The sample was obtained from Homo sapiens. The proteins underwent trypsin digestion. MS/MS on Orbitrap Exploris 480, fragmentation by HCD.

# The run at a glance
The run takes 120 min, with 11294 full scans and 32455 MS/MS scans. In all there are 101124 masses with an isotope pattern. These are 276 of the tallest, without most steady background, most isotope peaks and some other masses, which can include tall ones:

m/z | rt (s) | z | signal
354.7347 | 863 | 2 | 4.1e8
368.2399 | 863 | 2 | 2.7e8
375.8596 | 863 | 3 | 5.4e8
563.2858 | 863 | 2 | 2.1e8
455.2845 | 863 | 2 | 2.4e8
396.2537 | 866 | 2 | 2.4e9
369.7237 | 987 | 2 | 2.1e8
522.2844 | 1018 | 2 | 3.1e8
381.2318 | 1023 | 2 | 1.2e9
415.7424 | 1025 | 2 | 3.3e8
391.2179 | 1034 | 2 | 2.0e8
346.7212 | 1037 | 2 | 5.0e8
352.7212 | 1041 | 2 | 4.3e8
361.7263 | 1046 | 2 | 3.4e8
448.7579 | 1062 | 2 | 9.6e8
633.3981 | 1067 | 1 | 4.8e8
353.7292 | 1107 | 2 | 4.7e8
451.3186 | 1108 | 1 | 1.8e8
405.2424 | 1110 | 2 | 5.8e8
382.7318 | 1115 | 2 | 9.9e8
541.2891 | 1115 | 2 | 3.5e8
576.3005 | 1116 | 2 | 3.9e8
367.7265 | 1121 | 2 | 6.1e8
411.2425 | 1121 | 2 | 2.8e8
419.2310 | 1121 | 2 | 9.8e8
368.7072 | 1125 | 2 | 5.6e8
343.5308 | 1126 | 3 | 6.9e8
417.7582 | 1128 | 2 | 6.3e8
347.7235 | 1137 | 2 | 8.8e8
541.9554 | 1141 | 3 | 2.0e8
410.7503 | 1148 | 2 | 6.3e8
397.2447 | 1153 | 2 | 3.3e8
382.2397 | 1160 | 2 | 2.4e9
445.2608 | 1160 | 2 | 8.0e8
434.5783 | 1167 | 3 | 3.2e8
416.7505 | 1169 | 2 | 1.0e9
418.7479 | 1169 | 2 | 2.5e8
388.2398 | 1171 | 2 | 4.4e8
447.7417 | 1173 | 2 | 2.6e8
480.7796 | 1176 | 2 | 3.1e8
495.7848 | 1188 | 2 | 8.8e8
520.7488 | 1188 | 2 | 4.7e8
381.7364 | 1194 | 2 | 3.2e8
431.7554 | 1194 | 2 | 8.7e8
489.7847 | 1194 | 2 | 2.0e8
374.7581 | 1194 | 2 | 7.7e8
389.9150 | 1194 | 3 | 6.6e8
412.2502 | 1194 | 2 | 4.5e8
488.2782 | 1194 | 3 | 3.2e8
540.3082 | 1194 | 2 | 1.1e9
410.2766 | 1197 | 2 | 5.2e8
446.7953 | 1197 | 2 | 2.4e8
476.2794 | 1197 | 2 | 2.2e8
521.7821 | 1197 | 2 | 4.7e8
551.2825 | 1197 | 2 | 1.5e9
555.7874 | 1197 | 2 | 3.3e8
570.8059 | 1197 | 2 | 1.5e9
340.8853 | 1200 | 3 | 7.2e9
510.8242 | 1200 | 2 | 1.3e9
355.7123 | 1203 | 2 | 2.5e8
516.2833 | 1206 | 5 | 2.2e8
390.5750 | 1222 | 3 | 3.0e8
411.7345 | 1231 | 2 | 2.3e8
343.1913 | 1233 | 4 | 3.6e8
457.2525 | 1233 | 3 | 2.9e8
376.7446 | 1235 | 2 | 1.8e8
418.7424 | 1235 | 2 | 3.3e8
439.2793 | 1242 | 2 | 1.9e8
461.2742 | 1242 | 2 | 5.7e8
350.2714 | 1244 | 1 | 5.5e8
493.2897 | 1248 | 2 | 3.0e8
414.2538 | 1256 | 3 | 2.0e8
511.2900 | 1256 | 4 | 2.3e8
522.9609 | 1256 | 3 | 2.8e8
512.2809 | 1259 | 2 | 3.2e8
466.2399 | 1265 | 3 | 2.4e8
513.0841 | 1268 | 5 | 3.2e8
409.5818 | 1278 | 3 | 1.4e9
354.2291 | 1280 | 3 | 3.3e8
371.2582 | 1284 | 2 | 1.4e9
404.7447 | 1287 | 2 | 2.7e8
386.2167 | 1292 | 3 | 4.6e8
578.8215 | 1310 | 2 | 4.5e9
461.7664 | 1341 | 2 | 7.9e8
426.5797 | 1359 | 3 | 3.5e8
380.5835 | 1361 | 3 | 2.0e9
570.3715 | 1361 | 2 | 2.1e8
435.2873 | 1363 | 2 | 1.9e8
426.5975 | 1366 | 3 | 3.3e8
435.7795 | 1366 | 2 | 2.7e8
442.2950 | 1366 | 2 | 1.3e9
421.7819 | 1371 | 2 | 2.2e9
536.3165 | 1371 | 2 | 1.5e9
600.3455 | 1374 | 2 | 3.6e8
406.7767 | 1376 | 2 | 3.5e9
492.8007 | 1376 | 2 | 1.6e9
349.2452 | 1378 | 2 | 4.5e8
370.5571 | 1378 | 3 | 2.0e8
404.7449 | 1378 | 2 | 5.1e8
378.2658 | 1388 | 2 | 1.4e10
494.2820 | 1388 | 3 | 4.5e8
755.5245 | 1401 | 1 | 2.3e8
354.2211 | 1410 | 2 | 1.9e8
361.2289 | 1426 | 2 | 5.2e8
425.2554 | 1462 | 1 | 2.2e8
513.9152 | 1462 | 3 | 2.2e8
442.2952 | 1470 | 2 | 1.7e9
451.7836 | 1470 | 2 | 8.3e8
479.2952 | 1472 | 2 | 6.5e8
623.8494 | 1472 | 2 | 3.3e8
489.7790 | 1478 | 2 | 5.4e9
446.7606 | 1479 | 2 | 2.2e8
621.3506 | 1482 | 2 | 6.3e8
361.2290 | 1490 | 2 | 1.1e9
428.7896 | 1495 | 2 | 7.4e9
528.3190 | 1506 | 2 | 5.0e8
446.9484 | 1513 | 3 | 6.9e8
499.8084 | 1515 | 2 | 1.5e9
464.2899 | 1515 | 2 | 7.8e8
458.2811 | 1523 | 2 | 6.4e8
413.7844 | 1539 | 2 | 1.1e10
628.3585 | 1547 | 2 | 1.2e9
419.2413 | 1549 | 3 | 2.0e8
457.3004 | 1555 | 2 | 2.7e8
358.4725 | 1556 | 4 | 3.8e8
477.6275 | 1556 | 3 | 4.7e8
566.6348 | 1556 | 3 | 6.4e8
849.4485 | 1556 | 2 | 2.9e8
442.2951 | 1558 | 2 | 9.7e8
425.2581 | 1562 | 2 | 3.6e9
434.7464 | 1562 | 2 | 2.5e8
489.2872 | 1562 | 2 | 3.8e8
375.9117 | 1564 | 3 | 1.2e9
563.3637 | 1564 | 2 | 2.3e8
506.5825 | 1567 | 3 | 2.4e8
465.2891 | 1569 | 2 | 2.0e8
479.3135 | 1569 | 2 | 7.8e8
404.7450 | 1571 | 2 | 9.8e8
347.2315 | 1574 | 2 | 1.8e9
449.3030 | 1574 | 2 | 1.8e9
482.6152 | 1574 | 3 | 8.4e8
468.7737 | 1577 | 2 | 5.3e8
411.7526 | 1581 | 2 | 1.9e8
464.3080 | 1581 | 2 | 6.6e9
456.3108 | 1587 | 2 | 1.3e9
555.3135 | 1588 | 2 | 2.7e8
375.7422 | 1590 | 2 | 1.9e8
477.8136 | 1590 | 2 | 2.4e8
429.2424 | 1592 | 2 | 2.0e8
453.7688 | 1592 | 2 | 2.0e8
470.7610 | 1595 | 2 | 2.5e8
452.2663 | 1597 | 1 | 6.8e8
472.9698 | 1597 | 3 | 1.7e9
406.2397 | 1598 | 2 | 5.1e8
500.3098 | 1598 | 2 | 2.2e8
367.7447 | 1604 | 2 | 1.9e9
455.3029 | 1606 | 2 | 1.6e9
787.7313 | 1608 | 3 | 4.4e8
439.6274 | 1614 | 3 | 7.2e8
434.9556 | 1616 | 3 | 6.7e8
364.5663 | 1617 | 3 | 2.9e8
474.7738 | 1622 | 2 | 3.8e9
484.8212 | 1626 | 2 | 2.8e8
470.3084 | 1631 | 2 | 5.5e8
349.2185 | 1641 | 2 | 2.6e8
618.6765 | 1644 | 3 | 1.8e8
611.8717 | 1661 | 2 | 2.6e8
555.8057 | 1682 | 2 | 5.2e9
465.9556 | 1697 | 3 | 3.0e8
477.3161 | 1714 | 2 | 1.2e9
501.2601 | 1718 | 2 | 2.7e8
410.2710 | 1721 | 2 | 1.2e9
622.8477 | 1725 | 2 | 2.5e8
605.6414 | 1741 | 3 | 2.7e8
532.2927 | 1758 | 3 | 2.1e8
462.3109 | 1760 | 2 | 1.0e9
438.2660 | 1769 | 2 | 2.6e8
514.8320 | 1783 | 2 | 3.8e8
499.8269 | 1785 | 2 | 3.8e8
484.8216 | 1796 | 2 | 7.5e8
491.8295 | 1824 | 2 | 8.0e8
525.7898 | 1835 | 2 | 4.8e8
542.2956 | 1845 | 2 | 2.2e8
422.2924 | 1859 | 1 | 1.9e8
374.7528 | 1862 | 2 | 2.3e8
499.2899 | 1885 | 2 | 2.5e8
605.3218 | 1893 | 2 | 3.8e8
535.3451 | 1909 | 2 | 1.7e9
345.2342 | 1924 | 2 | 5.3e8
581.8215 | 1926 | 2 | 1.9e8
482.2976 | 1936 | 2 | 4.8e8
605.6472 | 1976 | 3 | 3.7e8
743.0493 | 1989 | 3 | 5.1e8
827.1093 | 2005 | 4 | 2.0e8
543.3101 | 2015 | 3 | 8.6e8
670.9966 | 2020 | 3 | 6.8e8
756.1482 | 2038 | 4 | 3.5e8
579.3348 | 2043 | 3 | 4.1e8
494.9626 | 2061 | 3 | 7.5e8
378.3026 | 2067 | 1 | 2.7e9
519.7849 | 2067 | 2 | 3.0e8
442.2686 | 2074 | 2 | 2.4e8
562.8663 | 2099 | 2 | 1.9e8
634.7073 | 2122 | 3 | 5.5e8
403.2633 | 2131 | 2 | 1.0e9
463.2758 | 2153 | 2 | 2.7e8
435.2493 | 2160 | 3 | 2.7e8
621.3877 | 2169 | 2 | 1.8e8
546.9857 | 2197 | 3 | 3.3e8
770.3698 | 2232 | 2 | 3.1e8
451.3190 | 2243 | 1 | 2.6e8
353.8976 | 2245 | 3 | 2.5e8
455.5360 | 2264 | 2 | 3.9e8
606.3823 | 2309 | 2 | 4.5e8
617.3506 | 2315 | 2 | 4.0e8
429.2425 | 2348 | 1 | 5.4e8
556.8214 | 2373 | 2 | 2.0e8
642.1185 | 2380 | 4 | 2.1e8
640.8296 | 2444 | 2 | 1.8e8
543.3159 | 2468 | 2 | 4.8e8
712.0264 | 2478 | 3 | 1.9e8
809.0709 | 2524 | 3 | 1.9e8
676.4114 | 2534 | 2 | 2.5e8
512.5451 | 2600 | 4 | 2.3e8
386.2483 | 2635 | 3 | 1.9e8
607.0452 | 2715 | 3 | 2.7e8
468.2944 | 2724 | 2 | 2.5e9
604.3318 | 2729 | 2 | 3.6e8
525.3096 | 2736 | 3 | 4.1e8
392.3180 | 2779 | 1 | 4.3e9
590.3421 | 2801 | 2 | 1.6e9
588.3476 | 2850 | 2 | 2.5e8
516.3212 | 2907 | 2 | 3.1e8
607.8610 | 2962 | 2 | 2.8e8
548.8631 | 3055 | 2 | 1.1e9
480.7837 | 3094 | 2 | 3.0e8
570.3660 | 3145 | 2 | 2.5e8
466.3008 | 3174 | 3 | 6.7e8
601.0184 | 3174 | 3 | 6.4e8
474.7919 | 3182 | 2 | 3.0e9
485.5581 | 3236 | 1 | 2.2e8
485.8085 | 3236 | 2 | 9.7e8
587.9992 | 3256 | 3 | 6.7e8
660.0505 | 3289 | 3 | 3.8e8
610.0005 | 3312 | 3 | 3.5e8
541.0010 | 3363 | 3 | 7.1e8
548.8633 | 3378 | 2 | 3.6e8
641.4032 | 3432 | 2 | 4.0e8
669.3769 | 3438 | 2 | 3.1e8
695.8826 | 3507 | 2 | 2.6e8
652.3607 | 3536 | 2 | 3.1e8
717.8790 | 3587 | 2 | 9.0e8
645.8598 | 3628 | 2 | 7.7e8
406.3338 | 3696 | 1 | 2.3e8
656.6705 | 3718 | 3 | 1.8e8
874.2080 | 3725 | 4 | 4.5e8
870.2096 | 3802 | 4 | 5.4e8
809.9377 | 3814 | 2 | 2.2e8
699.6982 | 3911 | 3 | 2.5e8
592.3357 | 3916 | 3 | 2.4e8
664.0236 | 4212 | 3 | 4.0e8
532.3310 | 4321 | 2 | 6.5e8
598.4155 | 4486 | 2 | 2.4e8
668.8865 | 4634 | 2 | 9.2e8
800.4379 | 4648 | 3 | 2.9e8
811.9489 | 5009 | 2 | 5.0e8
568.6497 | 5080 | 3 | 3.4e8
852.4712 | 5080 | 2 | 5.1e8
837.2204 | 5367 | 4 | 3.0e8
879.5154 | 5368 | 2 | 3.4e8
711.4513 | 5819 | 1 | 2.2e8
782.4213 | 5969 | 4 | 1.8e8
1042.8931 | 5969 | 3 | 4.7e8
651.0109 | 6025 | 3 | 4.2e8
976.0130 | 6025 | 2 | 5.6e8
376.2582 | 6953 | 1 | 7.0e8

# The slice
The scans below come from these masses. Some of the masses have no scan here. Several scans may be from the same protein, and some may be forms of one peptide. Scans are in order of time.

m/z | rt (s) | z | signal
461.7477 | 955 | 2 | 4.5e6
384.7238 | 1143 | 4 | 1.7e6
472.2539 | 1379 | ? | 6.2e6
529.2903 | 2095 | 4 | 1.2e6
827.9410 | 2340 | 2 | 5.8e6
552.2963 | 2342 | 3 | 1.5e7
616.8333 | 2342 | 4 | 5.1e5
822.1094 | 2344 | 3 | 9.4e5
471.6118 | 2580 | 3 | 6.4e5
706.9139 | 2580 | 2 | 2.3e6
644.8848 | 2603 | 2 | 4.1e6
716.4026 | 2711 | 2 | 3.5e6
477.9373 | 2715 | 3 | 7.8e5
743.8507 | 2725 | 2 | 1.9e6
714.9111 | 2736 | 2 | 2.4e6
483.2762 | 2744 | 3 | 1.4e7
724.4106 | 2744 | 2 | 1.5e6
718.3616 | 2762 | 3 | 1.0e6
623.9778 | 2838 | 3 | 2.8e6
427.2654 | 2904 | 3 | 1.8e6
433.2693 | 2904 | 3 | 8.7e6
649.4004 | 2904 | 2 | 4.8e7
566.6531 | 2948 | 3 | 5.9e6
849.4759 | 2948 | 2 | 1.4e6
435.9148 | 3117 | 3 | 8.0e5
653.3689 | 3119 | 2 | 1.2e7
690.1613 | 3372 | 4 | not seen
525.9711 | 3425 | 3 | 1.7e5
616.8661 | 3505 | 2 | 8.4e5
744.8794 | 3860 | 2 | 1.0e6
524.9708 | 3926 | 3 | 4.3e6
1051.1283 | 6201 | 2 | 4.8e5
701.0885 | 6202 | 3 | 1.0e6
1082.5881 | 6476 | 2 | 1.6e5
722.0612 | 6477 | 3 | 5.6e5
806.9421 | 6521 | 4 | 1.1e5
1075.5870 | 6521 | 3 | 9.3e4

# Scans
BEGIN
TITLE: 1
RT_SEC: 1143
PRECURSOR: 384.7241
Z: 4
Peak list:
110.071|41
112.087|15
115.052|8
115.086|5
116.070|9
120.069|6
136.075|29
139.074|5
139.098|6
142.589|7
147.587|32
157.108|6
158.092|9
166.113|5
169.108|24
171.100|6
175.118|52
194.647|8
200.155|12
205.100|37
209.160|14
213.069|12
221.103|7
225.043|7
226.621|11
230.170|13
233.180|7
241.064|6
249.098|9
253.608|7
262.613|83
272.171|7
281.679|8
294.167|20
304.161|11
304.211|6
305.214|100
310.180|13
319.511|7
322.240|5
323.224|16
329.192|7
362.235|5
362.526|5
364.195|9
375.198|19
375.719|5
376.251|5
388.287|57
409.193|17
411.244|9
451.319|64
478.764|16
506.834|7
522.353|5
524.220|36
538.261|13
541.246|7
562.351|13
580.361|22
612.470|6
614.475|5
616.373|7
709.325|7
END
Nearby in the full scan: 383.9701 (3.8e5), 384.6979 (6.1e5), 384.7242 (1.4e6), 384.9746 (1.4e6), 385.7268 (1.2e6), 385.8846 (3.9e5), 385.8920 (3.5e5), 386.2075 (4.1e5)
Annotated peaks:
451.32  y1 +K(+304.21)
580.36  y2 +E
506.83  y3(2+) +K(+304.21)
294.17  b2 +RH
147.59  b2(2+)
409.19  b3 +D
205.10  b3(2+)
524.22  b4 +D
262.61  b4(2+)
478.76  b5(2+) +K(+304.21)
319.51  b5(3+)
362.53  b6(3+) +E
562.35  y2-H2O
281.68  y2-H2O(2+)
139.07  b2-NH3(2+)
253.61  b4-H2O(2+)
110.07  imm. H
112.09  imm. R-NH3
305.21  intact tag
Leading candidate: RHDDK(+304.21)EK(+304.21)
Est. probability: 95%
From: Sorbin and SH3 domain-containing protein 1 (SORBS1, Q9BX66)

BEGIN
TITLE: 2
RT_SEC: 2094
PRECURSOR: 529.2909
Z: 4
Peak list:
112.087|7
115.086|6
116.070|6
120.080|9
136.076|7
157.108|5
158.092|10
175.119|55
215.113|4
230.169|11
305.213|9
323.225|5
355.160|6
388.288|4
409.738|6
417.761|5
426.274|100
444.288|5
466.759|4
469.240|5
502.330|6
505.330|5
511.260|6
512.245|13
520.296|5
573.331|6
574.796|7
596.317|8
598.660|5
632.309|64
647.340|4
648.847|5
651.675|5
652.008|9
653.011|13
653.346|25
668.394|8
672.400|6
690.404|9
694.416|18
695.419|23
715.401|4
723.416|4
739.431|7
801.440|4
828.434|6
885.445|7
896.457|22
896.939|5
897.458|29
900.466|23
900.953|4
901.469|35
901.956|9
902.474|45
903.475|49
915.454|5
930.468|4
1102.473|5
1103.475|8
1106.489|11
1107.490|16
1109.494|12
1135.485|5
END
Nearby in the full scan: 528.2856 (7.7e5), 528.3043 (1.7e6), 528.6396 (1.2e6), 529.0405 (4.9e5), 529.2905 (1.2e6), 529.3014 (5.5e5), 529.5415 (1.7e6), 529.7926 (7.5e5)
Annotated peaks:
175.12  y1 +R
426.27  y4(2+) +PK(+304.21)F
648.85  y8(2+)
409.74  b4(2+)
466.76  b5(2+) +N
574.80  b7(2+) +SE
632.31  b8(2+) +D
157.11  y1-H2O
158.09  y1-NH3
417.76  y4-NH3(2+)
573.33  b2-NH3
672.40  b3-NH3
801.44  b4-NH3
112.09  imm. R-NH3
120.08  imm. F
305.21  intact tag
Leading candidate: (+304.21)-REVENSEDPK(+304.21)FR
Est. probability: 90%
From: Vinculin (VCL, P18206)

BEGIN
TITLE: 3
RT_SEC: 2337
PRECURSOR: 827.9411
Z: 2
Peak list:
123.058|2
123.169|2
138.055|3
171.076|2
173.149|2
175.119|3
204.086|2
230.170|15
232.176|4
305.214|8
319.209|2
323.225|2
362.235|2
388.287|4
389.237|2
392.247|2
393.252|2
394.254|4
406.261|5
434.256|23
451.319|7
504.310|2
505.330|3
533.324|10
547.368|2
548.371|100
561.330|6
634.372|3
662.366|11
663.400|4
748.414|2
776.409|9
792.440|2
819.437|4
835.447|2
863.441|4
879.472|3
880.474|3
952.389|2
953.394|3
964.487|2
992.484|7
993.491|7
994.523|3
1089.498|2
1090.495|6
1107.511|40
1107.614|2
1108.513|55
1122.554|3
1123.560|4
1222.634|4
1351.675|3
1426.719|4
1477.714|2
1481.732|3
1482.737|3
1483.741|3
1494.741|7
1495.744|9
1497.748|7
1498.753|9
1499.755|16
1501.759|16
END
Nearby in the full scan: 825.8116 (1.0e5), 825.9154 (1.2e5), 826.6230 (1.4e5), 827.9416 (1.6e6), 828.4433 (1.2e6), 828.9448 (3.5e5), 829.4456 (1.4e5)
Annotated peaks:
451.32  y1 +K(+304.21)
548.37  y2 +P
663.40  y3 +D
792.44  y4 +E
879.47  y5 +S
1122.55  y7 +EN
434.26  b1 +(+304.21)-E
533.32  b2 +V
662.37  b3 +E
776.41  b4 +N
863.44  b5 +S
992.48  b6 +E
1107.51  b7 +D
1089.50  b7-H2O
406.26  a1
505.33  a2
634.37  a3
748.41  a4
835.45  a5
964.49  a6
305.21  intact tag
880.47  y5 13C
993.49  b6 13C
1123.56  y7 13C
Leading candidate: (+304.21)-EVENSEDPK(+304.21)
Est. probability: 99%
From: Vinculin (VCL, P18206)

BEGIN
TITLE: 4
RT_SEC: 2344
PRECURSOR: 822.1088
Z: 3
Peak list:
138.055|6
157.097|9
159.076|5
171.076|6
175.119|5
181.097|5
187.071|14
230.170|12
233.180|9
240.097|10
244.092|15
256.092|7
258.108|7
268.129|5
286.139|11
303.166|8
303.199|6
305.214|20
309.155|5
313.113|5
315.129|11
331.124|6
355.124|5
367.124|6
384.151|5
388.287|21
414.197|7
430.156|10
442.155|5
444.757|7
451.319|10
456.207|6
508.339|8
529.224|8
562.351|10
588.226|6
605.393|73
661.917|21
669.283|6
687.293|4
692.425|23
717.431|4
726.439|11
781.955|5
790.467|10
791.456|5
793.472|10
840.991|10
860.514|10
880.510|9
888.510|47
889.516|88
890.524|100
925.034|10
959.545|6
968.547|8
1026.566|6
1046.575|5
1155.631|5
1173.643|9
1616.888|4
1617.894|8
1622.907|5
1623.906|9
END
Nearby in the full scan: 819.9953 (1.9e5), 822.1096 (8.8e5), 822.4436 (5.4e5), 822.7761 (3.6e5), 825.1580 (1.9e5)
Annotated peaks:
451.32  y1 +K(+304.21)
508.34  y2 +G
605.39  y3 +P
303.20  y3(2+)
692.43  y4 +S
793.47  y5 +T
890.52  y6 +P
661.92  y7(2+) +K(+304.21)
726.44  y8(2+) +E
790.47  y9(2+) +Q
840.99  y10(2+) +T
889.52  y11(2+) +P
925.03  y12(2+) +A
968.55  y13(2+) +S
157.10  b2 +VG
286.14  b3 +E
414.20  b4 +Q
529.22  b5 +D
687.29  b7 +SA
717.43  y8-H2O(2+)
781.96  y9-NH3(2+)
880.51  y11-H2O(2+)
959.55  y13-H2O(2+)
268.13  b3-H2O
669.28  b7-H2O
159.08  int(SA)
187.07  int(GE)
240.10  int(EQ-H2O)
244.09  int(QD)
258.11  int(EQ)
313.11  int(QDS-H2O)
315.13  int(GEQ)
331.12  int(QDS)
430.16  int(GEQD)
456.21  int(PTQE)
562.35  int(EK(+304.21))
791.46  int(TQEK(+304.21))
888.51  int(PTQEK(+304.21))
305.21  intact tag
Leading candidate: VGEQDSAPTQEK(+304.21)PTSPGK(+304.21)
Est. probability: 99%
From: Sorbin and SH3 domain-containing protein 1 (SORBS1, Q9BX66)

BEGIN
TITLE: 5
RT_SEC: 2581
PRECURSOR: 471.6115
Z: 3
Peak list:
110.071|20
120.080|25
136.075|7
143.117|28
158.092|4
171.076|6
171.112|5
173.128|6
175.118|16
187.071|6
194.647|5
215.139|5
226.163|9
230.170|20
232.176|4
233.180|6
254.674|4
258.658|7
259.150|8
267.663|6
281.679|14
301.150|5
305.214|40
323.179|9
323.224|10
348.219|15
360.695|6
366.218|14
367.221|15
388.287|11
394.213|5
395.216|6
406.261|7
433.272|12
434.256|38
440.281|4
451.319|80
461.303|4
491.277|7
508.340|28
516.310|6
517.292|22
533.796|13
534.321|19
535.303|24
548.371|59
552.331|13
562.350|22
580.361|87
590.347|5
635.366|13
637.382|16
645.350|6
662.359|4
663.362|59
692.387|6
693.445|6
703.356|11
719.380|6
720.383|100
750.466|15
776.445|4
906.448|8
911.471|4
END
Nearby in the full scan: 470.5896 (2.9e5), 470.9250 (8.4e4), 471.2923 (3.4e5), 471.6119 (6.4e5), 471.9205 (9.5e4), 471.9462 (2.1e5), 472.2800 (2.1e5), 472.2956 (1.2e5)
Annotated peaks:
451.32  y1 +K(+304.21)
226.16  y1(2+)
580.36  y2 +E
693.45  y3 +I
750.47  y4 +G
434.26  b1 +(+304.21)-E
535.30  b2 +T
663.36  b3 +Q
720.38  b4 +G
562.35  y2-H2O
281.68  y2-H2O(2+)
367.22  y4-NH3(2+)
517.29  b2-H2O
645.35  b3-H2O
703.36  b4-NH3
406.26  a1
635.37  a3
692.39  a4
143.12  int(GI-CO)
171.11  int(GI)
305.21  intact tag
Leading candidate: (+304.21)-ETQGIEK(+304.21)
Est. probability: 99%
From: Catenin delta-1 (CTNND1, O60716)

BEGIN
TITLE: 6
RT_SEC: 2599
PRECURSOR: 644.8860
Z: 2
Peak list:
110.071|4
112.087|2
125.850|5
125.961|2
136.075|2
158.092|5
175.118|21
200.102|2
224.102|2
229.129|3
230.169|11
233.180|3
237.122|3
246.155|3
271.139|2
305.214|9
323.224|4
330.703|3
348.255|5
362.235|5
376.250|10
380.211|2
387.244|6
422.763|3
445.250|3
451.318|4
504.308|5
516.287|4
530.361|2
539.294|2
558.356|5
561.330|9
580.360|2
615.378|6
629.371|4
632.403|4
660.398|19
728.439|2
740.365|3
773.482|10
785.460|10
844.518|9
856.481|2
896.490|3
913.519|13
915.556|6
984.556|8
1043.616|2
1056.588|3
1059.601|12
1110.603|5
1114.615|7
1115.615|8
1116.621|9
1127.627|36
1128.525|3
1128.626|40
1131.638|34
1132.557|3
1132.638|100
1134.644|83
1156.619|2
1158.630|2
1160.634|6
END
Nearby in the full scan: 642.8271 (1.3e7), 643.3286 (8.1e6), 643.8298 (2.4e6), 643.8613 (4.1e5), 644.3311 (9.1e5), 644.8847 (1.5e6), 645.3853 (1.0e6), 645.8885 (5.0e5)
Annotated peaks:
175.12  y1 +R
246.16  y2 +A
445.25  y4 +AQ
516.29  y5 +A
629.37  y6 +L
728.44  y7 +V
785.46  y8 +G
913.52  y9 +Q
376.25  b1 +(+304.21)-A
504.31  b2 +Q
561.33  b3 +G
660.40  b4 +V
773.48  b5 +L
844.52  b6 +A
915.56  b7 +A
1043.62  b8 +Q
158.09  y1-NH3
229.13  y2-NH3
896.49  y9-NH3
348.26  a1
632.40  a4
271.14  int(AAQ)
112.09  imm. R-NH3
305.21  intact tag
Leading candidate: (+304.21)-AQGVLAAQAR
Est. probability: 99%
From: Laminin subunit beta-2 (LAMB2, P55268)

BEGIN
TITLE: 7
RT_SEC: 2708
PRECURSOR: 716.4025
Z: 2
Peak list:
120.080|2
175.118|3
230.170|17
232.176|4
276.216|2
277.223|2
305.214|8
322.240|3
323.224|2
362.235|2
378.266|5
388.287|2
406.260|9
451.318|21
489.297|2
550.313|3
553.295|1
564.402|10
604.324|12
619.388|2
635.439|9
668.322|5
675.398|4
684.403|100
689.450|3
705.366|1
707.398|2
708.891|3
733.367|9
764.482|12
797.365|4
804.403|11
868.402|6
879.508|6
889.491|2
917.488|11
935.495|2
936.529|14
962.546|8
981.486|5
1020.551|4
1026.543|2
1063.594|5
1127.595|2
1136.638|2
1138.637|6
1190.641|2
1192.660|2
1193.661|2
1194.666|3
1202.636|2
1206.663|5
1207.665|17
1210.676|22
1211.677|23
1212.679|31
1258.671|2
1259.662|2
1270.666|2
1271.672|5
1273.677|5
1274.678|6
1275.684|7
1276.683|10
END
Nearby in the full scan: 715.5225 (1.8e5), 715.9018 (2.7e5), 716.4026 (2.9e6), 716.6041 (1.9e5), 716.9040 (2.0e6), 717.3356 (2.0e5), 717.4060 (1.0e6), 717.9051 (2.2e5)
Annotated peaks:
451.32  y1 +K(+304.21)
564.40  y2 +L
635.44  y3 +A
764.48  y4 +Q(+0.98)
879.51  y5 +D
1026.54  y6 +M(+15.99)
406.26  b1 +(+304.21)-T
553.30  b2 +M(+15.99)
668.32  b3 +D
797.37  b4 +Q(+0.98)
868.40  b5 +A
981.49  b6 +L
962.55  y6-CH4SO
489.30  b2-CH4SO
604.32  b3-CH4SO
733.37  b4-CH4SO
804.40  b5-CH4SO
917.49  b6-CH4SO
378.27  a1
684.40  p-CH4SO(2+)
707.40  p-H2O(2+)
305.21  intact tag
Leading candidate: (+304.21)-TM(+15.99)DQ(+0.98)ALK(+304.21)
Est. probability: 99%
From: Isoform 2 of Tropomyosin beta chain (TPM2, P07951-2) (or a close relative)

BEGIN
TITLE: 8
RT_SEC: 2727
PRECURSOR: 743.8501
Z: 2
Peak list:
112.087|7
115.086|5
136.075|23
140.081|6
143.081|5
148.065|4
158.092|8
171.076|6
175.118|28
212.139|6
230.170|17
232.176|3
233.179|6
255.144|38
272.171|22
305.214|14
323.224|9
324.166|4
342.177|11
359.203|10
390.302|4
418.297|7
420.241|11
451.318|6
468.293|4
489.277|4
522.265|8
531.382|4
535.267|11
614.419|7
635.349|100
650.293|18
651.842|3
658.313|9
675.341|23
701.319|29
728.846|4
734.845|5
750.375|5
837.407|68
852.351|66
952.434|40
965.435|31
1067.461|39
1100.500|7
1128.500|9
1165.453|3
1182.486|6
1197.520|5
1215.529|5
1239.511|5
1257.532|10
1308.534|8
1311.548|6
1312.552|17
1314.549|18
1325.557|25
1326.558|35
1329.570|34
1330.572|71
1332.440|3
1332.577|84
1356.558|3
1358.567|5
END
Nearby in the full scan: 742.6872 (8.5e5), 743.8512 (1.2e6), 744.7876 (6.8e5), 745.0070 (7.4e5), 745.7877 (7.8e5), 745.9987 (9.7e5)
Annotated peaks:
175.12  y1 +R
272.17  y2 +P
359.20  y3 +S
522.27  y4 +Y
635.35  y5 +L
750.38  y6 +D
837.41  y7 +S
952.43  y8 +D
1067.46  y9 +D
420.24  b1 +(+304.21)-D
535.27  b2 +D
650.29  b3 +D
852.35  b5 +SD
965.44  b6 +L
1128.50  b7 +Y
1215.53  b8 +S
158.09  y1-NH3
255.14  y2-NH3
342.18  y3-NH3
1197.52  b8-H2O
1100.50  a7
734.85  p-H2O(2+)
112.09  imm. R-NH3
136.08  imm. Y
305.21  intact tag
Leading candidate: (+304.21)-DDDSDLYSPR
Est. probability: 99%
From: Sorbin and SH3 domain-containing protein 1 (SORBS1, Q9BX66)

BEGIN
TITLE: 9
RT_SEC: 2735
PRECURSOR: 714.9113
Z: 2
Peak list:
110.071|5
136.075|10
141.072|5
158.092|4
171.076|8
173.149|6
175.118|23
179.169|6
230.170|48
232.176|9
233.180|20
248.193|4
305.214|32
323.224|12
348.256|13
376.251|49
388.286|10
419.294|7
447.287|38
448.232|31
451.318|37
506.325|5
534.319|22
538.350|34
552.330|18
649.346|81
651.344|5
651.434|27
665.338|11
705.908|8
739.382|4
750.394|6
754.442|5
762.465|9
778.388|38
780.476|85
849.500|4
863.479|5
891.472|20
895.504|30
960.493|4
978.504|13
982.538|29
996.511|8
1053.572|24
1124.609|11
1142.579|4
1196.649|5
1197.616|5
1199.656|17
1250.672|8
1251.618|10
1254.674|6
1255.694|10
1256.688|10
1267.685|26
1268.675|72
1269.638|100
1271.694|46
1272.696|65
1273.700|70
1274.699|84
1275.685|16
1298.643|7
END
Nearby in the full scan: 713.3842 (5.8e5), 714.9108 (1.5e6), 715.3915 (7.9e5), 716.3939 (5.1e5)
Annotated peaks:
451.32  y1 +K(+304.21)
538.35  y2 +S
651.43  y3 +L
780.48  y4 +E
895.50  y5 +D
982.54  y6 +S
1053.57  y7 +A
376.25  b1 +(+304.21)-A
447.29  b2 +A
534.32  b3 +S
649.35  b4 +D
778.39  b5 +E
891.47  b6 +L
978.50  b7 +S
762.47  y4-H2O
960.49  b7-H2O
348.26  a1
419.29  a2
506.33  a3
750.39  a5
863.48  a6
705.91  p-H2O(2+)
305.21  intact tag
Leading candidate: (+304.21)-AASDELSK(+304.21)
Est. probability: 99%
From: Vinculin (VCL, P18206)

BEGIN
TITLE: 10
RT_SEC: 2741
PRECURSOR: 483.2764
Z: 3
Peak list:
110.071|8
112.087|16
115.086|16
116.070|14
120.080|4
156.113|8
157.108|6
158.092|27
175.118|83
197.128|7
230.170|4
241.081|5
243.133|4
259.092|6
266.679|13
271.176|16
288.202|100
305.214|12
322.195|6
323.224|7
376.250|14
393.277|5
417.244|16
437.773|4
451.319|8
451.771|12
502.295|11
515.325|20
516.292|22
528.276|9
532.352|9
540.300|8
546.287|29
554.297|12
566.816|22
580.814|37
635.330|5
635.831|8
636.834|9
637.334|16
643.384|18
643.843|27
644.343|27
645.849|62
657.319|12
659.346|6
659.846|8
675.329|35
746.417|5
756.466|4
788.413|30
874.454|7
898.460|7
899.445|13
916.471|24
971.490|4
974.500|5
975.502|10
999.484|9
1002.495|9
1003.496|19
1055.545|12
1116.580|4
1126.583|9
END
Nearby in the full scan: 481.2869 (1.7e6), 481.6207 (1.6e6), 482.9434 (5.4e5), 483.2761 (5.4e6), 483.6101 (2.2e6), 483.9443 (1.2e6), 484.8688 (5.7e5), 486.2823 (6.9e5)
Annotated peaks:
175.12  y1 +R
288.20  y2 +L
417.24  y3 +E
546.29  y4 +E
675.33  y5 +E
788.41  y6 +L
916.47  y7 +Q
376.25  b1 +(+304.21)-A
532.35  b2 +R
266.68  b2(2+)
451.77  b5(2+) +QLE
516.29  b6(2+) +E
580.81  b7(2+) +E
157.11  y1-H2O
158.09  y1-NH3
271.18  y2-NH3
528.28  y4-H2O
657.32  y5-H2O
898.46  y7-H2O
899.45  y7-NH3
1055.55  y8-NH3
515.33  b2-NH3
643.38  b3-NH3
322.20  b3-NH3(2+)
756.47  b4-NH3
241.08  int(EE-H2O)
243.13  int(LE)
259.09  int(EE)
112.09  imm. R-NH3
305.21  intact tag
Leading candidate: (+304.21)-ARQLEEELR
Est. probability: 99%
From: Isoform 2 of Tropomyosin beta chain (TPM2, P07951-2) (or a close relative)

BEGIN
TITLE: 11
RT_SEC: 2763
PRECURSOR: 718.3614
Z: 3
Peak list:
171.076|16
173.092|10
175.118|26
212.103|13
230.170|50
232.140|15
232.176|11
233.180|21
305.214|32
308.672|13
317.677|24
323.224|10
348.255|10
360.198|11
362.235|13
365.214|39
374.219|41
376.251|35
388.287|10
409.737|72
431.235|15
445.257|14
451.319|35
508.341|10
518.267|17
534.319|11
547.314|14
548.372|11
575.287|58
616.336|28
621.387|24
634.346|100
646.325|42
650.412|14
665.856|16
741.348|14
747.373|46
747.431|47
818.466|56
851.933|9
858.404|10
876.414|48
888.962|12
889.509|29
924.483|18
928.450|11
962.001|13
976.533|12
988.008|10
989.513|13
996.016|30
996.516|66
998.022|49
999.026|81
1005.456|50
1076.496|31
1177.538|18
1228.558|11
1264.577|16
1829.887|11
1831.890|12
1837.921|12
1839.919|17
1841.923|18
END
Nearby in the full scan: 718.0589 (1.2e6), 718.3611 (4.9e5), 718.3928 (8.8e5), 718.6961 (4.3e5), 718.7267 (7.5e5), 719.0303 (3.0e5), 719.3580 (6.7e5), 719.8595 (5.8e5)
Annotated peaks:
175.12  y1 +R
232.14  y2 +G
360.20  y3 +Q
431.24  y4 +A
518.27  y5 +S
575.29  y6 +G
646.33  y7 +A
747.37  y8 +T
876.41  y9 +E
1005.46  y10 +E
1076.50  y11 +A
1177.54  y12 +T
1264.58  y13 +S
376.25  b1 +(+304.21)-A
547.31  b3 +GN
634.35  b4 +S
747.43  b5 +L
818.47  b6 +A
889.51  b7 +A
976.53  b8 +S
858.40  y9-H2O
616.34  b4-H2O
348.26  a1
173.09  int(TA)
305.21  intact tag
Leading candidate: (+304.21)-AGNSLAASTAEETAGSAQGR
Est. probability: 99%
From: Laminin subunit beta-2 (LAMB2, P55268)

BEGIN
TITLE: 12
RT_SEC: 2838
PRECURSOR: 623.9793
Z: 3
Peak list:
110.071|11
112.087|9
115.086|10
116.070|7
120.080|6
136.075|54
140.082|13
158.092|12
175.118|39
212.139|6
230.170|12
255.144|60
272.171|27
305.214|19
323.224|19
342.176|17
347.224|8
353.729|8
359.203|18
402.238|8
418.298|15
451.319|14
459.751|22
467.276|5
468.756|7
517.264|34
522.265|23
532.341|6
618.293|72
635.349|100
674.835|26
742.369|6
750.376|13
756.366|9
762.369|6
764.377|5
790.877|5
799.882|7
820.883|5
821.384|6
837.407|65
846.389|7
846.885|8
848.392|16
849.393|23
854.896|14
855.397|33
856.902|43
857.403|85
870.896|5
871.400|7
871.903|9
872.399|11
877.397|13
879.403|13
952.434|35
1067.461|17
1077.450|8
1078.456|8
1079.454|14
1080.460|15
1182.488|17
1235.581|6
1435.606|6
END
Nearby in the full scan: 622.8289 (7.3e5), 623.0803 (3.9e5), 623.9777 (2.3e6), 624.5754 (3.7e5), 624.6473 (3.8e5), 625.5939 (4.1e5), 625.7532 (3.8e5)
Compared with scan 8, this peptide measures about 383.23 Da heavier. Recurring here: that scan's y2, y3, y4, y5, y6, y7, y8 and y9. Moved by the same mass: that scan's b5 to 1235.58 (b8 here).
Annotated peaks:
175.12  y1 +R
272.17  y2 +P
359.20  y3 +S
522.27  y4 +Y
635.35  y5 +L
750.38  y6 +D
837.41  y7 +S
952.43  y8 +D
1067.46  y9 +D
1182.49  y10 +D
418.30  b1 +(+304.21)-L
532.34  b2 +N
402.24  b4(2+) +RD
459.75  b5(2+) +D
517.26  b6(2+) +D
1235.58  b8 +SD
618.29  b8(2+)
674.84  b9(2+) +L
756.37  b10(2+) +Y
799.88  b11(2+) +S
158.09  y1-NH3
255.14  y2-NH3
342.18  y3-NH3
1435.61  y12-NH3
790.88  b11-H2O(2+)
112.09  imm. R-NH3
136.08  imm. Y
305.21  intact tag
Leading candidate: (+304.21)-LNRDDDSDLYSPR
Est. probability: 99%
From: a variant or close relative of Sorbin and SH3 domain-containing protein 1 (SORBS1, Q9BX66)

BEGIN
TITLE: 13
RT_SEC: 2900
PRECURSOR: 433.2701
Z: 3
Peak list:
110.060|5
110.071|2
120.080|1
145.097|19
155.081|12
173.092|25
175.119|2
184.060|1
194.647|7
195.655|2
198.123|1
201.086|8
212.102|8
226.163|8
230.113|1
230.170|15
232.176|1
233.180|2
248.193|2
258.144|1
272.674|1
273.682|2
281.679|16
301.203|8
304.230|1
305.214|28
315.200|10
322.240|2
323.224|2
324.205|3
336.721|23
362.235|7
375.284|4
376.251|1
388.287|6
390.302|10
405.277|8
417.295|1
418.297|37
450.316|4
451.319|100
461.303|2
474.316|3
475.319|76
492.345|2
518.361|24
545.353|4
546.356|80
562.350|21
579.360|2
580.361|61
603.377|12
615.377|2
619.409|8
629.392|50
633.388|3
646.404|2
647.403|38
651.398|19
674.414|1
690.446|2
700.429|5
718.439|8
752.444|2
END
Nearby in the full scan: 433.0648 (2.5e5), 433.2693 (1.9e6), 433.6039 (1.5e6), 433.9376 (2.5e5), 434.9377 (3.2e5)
Annotated peaks:
451.32  y1 +K(+304.21)
226.16  y1(2+)
580.36  y2 +E
651.40  y3 +A
752.44  y4 +T
418.30  b1 +(+304.21)-L
475.32  b2 +G
546.36  b3 +A
647.40  b4 +T
718.44  b5 +A
562.35  y2-H2O
281.68  y2-H2O(2+)
633.39  y3-H2O
629.39  b4-H2O
700.43  b5-H2O
390.30  a1
518.36  a3
619.41  a4
690.45  a5
145.10  int(AT-CO)
155.08  int(AT-H2O)
173.09  int(AT)
201.09  int(AE)
212.10  int(GAT-H2O)
230.11  int(GAT)
305.21  intact tag
Leading candidate: (+304.21)-LGATAEK(+304.21)
Est. probability: 99%
From: Vinculin (VCL, P18206)

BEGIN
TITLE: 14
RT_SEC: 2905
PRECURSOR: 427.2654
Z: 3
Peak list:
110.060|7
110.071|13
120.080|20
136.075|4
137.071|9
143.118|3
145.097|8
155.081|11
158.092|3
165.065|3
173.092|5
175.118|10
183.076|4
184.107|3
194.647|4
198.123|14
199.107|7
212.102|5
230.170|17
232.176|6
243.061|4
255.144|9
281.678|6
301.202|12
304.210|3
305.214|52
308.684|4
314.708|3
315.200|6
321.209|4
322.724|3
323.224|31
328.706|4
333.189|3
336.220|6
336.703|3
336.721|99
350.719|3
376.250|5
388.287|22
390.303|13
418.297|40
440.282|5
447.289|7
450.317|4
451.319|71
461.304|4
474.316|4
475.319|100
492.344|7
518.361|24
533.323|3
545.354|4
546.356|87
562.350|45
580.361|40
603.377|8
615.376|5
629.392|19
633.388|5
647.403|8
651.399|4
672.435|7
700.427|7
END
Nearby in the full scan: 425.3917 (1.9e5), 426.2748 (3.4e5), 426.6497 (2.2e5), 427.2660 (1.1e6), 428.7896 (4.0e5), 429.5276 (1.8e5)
Against scan 13, the neutral mass is about 18.01 Da lighter. Recurring here: that scan's b1, b2, b3, y1, y2 and y3. Moved by the same mass: scan 13's b4 to 629.39, b5 to 700.43.
Annotated peaks:
451.32  y1 +K(+304.21)
580.36  y2 +E
651.40  y3 +A
418.30  b1 +(+304.21)-L
475.32  b2 +G
546.36  b3 +A
629.39  b4 +T(-18.01)
700.43  b5 +A
562.35  y2-H2O
281.68  y2-H2O(2+)
633.39  y3-H2O
390.30  a1
518.36  a3
672.44  a5
137.07  int(AT(-18.01)-H2O)
155.08  int(AT(-18.01))
212.10  int(GAT(-18.01))
305.21  intact tag
Leading candidate: (+304.21)-LGAT(-18.01)AEK(+304.21)
Est. probability: 80%
Lower-ranked matches: (+304.21)-LGATAE(-18.01)K(+304.21), 5%; none of these, 15%
Localization is not certain.
From: Vinculin (VCL, P18206)

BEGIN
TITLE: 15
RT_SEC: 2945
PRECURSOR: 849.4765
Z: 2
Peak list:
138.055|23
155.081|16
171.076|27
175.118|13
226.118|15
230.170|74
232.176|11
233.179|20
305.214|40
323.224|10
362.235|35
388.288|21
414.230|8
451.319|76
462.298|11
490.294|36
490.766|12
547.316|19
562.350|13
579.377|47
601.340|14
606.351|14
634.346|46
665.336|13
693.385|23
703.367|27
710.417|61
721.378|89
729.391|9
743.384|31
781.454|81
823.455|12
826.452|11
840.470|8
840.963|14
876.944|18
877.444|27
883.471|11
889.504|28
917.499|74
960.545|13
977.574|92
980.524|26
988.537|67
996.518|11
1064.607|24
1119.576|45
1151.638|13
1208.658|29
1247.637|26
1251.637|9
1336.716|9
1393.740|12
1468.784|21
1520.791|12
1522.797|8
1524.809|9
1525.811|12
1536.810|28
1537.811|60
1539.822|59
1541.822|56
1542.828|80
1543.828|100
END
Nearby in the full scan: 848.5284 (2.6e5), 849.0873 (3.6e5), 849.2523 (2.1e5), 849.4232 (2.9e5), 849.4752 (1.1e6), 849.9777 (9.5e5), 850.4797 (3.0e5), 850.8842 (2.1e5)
Annotated peaks:
451.32  y1 +K(+304.21)
579.38  y2 +Q
710.42  y3 +M
781.45  y4 +A
977.57  y6 +PV
1064.61  y7 +S
1151.64  y8 +S
1208.66  y9 +G
1336.72  y10 +Q
362.24  b1 +(+304.21)-G
490.29  b2 +Q
547.32  b3 +G
634.35  b4 +S
721.38  b5 +S
917.50  b7 +PV
988.54  b8 +A
1119.58  b9 +M
1247.64  b10 +Q
562.35  y2-NH3
693.39  y3-NH3
960.55  y6-NH3
703.37  b5-H2O
462.30  a2
606.35  a4
889.50  a7
840.47  p-H2O(2+)
840.96  p-NH3(2+)
305.21  intact tag
Leading candidate: (+304.21)-GQGSSPVAMQK(+304.21)
Est. probability: 99%
From: Vinculin (VCL, P18206)

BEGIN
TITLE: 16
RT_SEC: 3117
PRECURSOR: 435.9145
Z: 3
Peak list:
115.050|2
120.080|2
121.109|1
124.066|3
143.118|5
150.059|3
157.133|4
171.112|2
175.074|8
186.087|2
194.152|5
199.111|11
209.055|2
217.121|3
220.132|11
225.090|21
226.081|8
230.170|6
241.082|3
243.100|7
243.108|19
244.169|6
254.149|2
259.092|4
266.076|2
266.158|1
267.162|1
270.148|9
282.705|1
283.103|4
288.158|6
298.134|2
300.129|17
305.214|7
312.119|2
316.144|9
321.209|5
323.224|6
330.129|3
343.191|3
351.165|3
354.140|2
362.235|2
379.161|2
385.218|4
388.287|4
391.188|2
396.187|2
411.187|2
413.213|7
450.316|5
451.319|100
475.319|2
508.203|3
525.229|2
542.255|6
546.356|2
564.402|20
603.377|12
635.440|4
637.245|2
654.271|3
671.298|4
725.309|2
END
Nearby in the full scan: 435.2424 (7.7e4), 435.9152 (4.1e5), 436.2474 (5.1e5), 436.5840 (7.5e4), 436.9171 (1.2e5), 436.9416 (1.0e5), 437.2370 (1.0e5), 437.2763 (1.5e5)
Annotated peaks:
451.32  y1 +K(+304.21)
564.40  y2 +L
282.71  y2(2+)
635.44  y3 +A
243.11  b2 +NQ
300.13  b3 +G
413.21  b4 +I
542.26  b5 +E
671.30  b6 +E
226.08  b2-NH3
283.10  b3-NH3
396.19  b4-NH3
525.23  b5-NH3
654.27  b6-NH3
725.31  b7-NH3
385.22  a4
143.12  int(GI-CO)
171.11  int(GI)
186.09  int(QG)
241.08  int(EE-H2O)
259.09  int(EE)
312.12  int(EEA-H2O)
330.13  int(EEA)
305.21  intact tag
Leading candidate: NQGIEEALK(+304.21)
Est. probability: 99%
From: Vinculin (VCL, P18206)

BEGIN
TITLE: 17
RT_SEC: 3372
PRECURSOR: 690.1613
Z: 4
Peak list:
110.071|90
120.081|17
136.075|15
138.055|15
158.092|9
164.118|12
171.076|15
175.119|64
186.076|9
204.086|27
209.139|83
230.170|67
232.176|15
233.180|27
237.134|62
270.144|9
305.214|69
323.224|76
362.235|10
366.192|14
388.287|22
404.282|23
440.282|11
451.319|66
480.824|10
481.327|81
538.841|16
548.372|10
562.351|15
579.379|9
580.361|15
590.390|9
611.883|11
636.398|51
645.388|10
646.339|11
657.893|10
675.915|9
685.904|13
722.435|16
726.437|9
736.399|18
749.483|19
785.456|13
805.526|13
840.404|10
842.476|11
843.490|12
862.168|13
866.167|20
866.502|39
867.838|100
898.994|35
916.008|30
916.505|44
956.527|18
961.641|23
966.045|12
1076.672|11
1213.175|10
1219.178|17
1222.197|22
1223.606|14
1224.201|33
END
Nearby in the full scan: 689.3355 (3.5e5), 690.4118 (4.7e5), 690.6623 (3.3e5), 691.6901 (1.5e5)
Annotated peaks:
175.12  y1 +R
961.64  y5
481.33  y5(2+)
1076.67  y6 +D
538.84  y6(2+)
785.46  y15(3+)
404.28  b1 +(+304.21)-V
562.35  b5(2+)
611.88  b6(2+) +V
675.92  b7(2+) +Q
726.44  b8(2+) +T
898.99  b11(2+) +TED
158.09  y1-NH3
590.39  y2-NH3
685.90  p-NH3(4+)
305.21  intact tag
Leading candidate: (+304.21)-VGK(+304.21)ETVQTTEDQILK(+304.21)R
Est. probability: 99%
From: Vinculin (VCL, P18206)

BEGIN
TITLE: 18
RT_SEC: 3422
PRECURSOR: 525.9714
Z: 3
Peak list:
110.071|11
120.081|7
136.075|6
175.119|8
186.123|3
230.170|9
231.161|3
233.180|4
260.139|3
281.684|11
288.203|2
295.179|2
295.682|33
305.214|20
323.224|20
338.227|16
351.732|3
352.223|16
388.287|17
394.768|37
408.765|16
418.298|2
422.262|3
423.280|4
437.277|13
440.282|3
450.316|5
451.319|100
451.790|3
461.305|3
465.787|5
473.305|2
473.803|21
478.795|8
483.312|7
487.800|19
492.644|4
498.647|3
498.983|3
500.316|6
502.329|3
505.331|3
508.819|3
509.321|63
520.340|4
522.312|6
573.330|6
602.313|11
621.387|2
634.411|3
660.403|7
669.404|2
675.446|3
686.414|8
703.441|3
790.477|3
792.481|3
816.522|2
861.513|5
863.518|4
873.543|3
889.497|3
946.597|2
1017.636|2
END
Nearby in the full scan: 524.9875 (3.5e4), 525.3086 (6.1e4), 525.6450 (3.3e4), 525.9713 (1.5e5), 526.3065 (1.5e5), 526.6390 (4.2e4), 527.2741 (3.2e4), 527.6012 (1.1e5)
Annotated peaks:
451.32  y1 +K(+304.21)
602.31  y2 +C(+47.98)
231.16  b1(2+) +(+304.21)-R
295.68  b2(2+) +E
703.44  b3 +I
352.22  b3(2+)
816.52  b4 +L
408.77  b4(2+)
873.54  b5 +G
437.28  b5(2+)
487.80  b6(2+) +T
573.33  b2-NH3
686.41  b3-NH3
478.80  b6-H2O(2+)
675.45  a3
305.21  intact tag
Leading candidate: (+304.21)-REILGTC(+47.98)K(+304.21)
Est. probability: 90%
From: Vinculin (VCL, P18206)

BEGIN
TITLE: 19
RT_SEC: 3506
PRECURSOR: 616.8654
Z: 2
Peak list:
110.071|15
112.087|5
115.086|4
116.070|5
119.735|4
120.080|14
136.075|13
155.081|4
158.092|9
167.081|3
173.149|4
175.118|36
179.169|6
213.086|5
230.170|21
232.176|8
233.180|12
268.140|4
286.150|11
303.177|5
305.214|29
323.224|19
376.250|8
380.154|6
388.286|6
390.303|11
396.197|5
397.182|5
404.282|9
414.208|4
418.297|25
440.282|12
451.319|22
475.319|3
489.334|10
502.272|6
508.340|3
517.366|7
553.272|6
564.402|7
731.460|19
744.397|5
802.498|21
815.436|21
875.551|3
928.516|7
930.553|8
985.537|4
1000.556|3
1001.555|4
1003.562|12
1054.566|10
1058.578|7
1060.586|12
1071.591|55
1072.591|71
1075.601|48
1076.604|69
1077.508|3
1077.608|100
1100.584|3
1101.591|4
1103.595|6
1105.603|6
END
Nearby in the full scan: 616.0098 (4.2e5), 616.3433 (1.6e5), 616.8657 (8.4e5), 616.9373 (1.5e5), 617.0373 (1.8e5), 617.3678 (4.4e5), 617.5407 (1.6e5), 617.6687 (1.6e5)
Annotated peaks:
175.12  y1 +R
303.18  y2 +Q
502.27  y4 +AQ
744.40  y6 +EL
815.44  y7 +A
418.30  b1 +(+304.21)-L
489.33  b2 +A
731.46  b4 +EL
802.50  b5 +A
930.55  b6 +Q
158.09  y1-NH3
286.15  y2-NH3
414.21  y3-NH3
390.30  a1
112.09  imm. R-NH3
305.21  intact tag
Leading candidate: (+304.21)-LAELAQQR
Est. probability: 99%
From: Long-chain fatty acid transport protein 3 (SLC27A3, Q5K4L6)

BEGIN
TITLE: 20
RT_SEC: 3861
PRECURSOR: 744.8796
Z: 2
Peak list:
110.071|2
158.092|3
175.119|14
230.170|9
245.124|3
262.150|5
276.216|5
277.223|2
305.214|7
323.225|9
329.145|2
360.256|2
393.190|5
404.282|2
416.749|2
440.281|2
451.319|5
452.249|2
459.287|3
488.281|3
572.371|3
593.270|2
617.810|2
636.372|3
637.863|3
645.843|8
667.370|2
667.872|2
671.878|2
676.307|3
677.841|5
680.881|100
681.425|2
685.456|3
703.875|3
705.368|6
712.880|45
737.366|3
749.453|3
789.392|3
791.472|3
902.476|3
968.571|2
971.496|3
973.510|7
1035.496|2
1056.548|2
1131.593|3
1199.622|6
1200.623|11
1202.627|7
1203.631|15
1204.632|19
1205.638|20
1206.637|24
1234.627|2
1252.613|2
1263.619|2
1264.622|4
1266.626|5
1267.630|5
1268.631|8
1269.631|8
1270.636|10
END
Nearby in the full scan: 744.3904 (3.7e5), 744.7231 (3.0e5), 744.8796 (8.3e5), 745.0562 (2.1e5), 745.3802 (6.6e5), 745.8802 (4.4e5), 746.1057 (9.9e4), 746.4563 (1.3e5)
Annotated peaks:
175.12  y1 +R
262.15  y2 +S
393.19  y3 +M
593.27  y5 +AE
452.25  b1 +(+304.21)-M(+15.99)
636.37  b3 +AL
749.45  b4 +L
158.09  y1-NH3
245.12  y2-NH3
676.31  y6-CH4SO
789.39  y7-CH4SO
902.48  y8-CH4SO
973.51  y9-CH4SO
459.29  b2-CH4SO
572.37  b3-CH4SO
685.46  b4-CH4SO
712.88  p-CH4SO(2+)
305.21  intact tag
Leading candidate: (+304.21)-M(+15.99)ALLM(+15.99)AEMSR
Est. probability: 90%
From: Vinculin (VCL, P18206)

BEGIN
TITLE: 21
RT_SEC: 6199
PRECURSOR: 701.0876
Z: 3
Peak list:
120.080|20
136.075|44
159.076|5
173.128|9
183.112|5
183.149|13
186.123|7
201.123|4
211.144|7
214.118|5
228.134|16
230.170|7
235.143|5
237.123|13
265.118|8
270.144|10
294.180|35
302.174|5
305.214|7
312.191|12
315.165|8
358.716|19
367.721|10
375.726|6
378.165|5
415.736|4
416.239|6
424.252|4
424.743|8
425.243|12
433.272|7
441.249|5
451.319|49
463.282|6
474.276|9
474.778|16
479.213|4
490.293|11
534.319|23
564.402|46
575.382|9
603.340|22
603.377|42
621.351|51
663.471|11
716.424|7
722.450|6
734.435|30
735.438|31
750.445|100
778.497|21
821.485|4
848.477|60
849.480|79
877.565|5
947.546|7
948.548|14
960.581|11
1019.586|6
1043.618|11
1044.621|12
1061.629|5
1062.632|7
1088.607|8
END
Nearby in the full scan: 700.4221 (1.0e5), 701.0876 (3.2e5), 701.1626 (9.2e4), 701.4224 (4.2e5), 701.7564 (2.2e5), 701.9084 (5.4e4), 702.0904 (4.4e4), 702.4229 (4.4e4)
Annotated peaks:
451.32  y1 +K(+304.21)
564.40  y2 +I
663.47  y3 +V
778.50  y4 +D
877.57  y5 +V
433.27  b1 +(+304.21)-Q
490.29  b2 +G
603.38  b3 +I
750.45  b4 +F
960.58  b6 +PI
1061.63  b7 +T
1043.62  b7-H2O
575.38  a3
722.45  a4
294.18  int(PIT-H2O)
312.19  int(PIT)
378.17  int(YVD)
479.21  int(TYVD)
120.08  imm. F
136.08  imm. Y
305.21  intact tag
1044.62  b7-H2O 13C
1062.63  b7 13C
Leading candidate: (+304.21)-QGIFPITYVDVIK(+304.21)
Est. probability: 99%
From: Sorbin and SH3 domain-containing protein 1 (SORBS1, Q9BX66)

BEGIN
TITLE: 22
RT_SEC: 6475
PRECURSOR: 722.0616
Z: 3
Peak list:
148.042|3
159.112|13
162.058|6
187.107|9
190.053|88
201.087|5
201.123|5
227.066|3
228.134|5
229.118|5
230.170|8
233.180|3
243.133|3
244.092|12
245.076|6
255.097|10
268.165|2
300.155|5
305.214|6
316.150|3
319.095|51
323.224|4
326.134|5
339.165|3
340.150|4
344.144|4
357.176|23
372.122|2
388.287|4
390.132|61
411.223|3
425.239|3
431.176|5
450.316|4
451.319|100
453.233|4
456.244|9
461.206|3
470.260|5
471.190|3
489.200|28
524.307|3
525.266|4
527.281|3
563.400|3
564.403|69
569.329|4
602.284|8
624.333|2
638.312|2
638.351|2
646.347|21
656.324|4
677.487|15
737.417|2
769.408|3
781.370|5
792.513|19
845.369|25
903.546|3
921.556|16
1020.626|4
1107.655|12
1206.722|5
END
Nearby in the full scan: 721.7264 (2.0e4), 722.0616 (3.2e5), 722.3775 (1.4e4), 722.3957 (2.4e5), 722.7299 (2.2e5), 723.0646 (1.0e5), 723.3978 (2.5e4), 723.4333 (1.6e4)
Annotated peaks:
451.32  y1 +K(+304.21)
564.40  y2 +L
677.49  y3 +L
792.51  y4 +D
921.56  y5 +E
1020.63  y6 +V
1107.66  y7 +S
1206.72  y8 +V
190.05  b1 +(+42.01)-M(+15.99)
319.10  b2 +E
390.13  b3 +A
489.20  b4 +V
602.28  b5 +L
845.37  b7 +NE
903.55  y5-H2O
255.10  b2-CH4SO
326.13  b3-CH4SO
372.12  b3-H2O
471.19  b4-H2O
781.37  b7-CH4SO
162.06  a1
461.21  a4
159.11  int(VS-CO)
187.11  int(VS)
201.09  int(EA)
201.12  int(VE-CO)
227.07  int(ED-H2O)
228.13  int(LN)
229.12  int(VE)
243.13  int(EL)
244.09  int(NE)
245.08  int(ED)
300.16  int(EAV)
316.15  int(SVE)
339.17  int(LNE-H2O)
344.14  int(VED)
357.18  int(LNE)
431.18  int(SVED)
456.24  int(VLNE)
470.26  int(LNEL)
305.21  intact tag
Leading candidate: (+42.01)-M(+15.99)EAVLNELVSVEDLLK(+304.21)
Est. probability: 99%
From: Mitochondrial fission 1 protein (FIS1, Q9Y3D6)

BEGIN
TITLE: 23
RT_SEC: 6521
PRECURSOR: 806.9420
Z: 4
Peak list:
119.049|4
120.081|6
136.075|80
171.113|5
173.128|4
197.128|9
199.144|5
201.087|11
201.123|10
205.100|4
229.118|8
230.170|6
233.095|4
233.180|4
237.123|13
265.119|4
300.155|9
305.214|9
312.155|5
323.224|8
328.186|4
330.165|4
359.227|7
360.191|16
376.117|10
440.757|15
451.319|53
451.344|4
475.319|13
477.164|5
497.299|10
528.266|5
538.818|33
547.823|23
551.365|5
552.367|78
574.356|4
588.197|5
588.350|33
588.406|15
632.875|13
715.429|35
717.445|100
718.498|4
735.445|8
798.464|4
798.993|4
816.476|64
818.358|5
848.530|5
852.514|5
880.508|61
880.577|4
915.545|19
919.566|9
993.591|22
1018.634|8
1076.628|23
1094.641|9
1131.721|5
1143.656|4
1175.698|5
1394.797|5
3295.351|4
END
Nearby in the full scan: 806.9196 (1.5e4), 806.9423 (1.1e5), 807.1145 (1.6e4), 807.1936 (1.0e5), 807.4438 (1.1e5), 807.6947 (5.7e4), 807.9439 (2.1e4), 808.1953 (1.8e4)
Annotated peaks:
451.32  y1 +K(+304.21)
552.37  y2 +T
715.43  y3 +Y
816.48  y4 +T
915.55  y5 +V
1143.66  y7 +DL
475.32  b2 +(+304.21)-GI
588.41  b3 +L
717.45  b4 +E
880.51  b5 +Y
993.59  b6 +L
1094.64  b7 +T
798.46  y4-H2O
1076.63  b7-H2O
1175.70  b8-H2O
852.51  a5
171.11  int(VA)
173.13  int(TV-CO)
199.14  int(VV)
201.09  int(AE)
201.12  int(TV)
205.10  int(TM-CO)
229.12  int(EV)
233.10  int(TM)
237.12  int(TY-CO)
265.12  int(TY)
300.16  int(VAE)
312.16  int(VET-H2O)
328.19  int(EVV)
330.17  int(VET)
376.12  int(MED)
477.16  int(TMED)
136.08  imm. Y
305.21  intact tag
Leading candidate: (+304.21)-GILEYLTVAEVVETMEDLVTYTK(+304.21)
Est. probability: 99%
From: Vinculin (VCL, P18206)

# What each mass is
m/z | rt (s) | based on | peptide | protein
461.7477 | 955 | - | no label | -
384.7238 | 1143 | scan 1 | RHDDK(+304.21)EK(+304.21) | SORBS1
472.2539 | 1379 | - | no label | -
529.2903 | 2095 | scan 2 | (+304.21)-REVENSEDPK(+304.21)FR | VCL
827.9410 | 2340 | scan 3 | (+304.21)-EVENSEDPK(+304.21) | VCL
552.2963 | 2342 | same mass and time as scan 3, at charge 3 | (+304.21)-EVENSEDPK(+304.21) | VCL
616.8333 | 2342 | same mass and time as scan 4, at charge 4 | VGEQDSAPTQEK(+304.21)PTSPGK(+304.21) | SORBS1
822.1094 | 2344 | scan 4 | VGEQDSAPTQEK(+304.21)PTSPGK(+304.21) | SORBS1
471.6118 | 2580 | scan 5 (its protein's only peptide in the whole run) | (+304.21)-ETQGIEK(+304.21) | CTNND1 (rests on one peptide)
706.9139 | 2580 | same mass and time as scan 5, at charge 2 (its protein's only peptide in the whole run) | (+304.21)-ETQGIEK(+304.21) | CTNND1 (rests on one peptide)
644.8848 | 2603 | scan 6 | (+304.21)-AQGVLAAQAR | LAMB2
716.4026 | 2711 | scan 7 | (+304.21)-TM(+15.99)DQ(+0.98)ALK(+304.21) | TPM2 (or a close relative)
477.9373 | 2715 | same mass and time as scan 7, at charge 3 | (+304.21)-TM(+15.99)DQ(+0.98)ALK(+304.21) | TPM2 (or a close relative)
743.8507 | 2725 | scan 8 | (+304.21)-DDDSDLYSPR | SORBS1
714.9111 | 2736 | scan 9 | (+304.21)-AASDELSK(+304.21) | VCL
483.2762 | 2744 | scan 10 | (+304.21)-ARQLEEELR | TPM2 (or a close relative)
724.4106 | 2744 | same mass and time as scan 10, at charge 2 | (+304.21)-ARQLEEELR | TPM2 (or a close relative)
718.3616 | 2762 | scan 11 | (+304.21)-AGNSLAASTAEETAGSAQGR | LAMB2
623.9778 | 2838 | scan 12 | (+304.21)-LNRDDDSDLYSPR | a variant or close relative of SORBS1
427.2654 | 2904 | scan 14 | (+304.21)-LGAT(-18.01)AEK(+304.21) (site uncertain) | VCL
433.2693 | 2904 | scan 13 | (+304.21)-LGATAEK(+304.21) | VCL
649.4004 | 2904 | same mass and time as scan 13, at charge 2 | (+304.21)-LGATAEK(+304.21) | VCL
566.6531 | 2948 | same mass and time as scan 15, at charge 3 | (+304.21)-GQGSSPVAMQK(+304.21) | VCL
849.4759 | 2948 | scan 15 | (+304.21)-GQGSSPVAMQK(+304.21) | VCL
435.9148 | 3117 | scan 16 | NQGIEEALK(+304.21) | VCL
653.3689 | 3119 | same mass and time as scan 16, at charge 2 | NQGIEEALK(+304.21) | VCL
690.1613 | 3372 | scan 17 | (+304.21)-VGK(+304.21)ETVQTTEDQILK(+304.21)R | VCL
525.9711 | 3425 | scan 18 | (+304.21)-REILGTC(+47.98)K(+304.21) | VCL
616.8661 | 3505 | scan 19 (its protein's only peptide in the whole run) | (+304.21)-LAELAQQR | SLC27A3 (rests on one peptide)
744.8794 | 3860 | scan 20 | (+304.21)-M(+15.99)ALLM(+15.99)AEMSR | VCL
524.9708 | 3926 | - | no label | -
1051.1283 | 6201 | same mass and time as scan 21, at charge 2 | (+304.21)-QGIFPITYVDVIK(+304.21) | SORBS1
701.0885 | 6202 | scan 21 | (+304.21)-QGIFPITYVDVIK(+304.21) | SORBS1
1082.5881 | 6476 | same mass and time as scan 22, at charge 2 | (+42.01)-M(+15.99)EAVLNELVSVEDLLK(+304.21) | FIS1
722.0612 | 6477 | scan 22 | (+42.01)-M(+15.99)EAVLNELVSVEDLLK(+304.21) | FIS1
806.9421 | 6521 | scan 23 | (+304.21)-GILEYLTVAEVVETMEDLVTYTK(+304.21) | VCL
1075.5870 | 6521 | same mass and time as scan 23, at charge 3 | (+304.21)-GILEYLTVAEVVETMEDLVTYTK(+304.21) | VCL

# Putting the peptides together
- Scans 1, 4, 8, 12 and 21: 5 peptides of Sorbin and SH3 domain-containing protein 1 (SORBS1, Q9BX66) or of its close relatives.
- Scans 2, 3, 9, 13, 14, 15, 16, 17, 18, 20 and 23: 10 peptides of Vinculin (VCL, P18206). These scans cover residues 57-72, 140-162, 220-228, 319-326, 342-352, 640-646, 769-780, 785-792 and 994-1003 of its 1134 residues.
- Scans 6 and 11: 2 peptides of Laminin subunit beta-2 (LAMB2, P55268). These scans cover residues 1675-1694 and 1721-1730 of its 1798 residues.
- Scans 7 and 10: 2 peptides of Isoform 2 of Tropomyosin beta chain (TPM2, P07951-2). These scans cover residues 190-205 of its 284 residues. Each could also come from a close relative.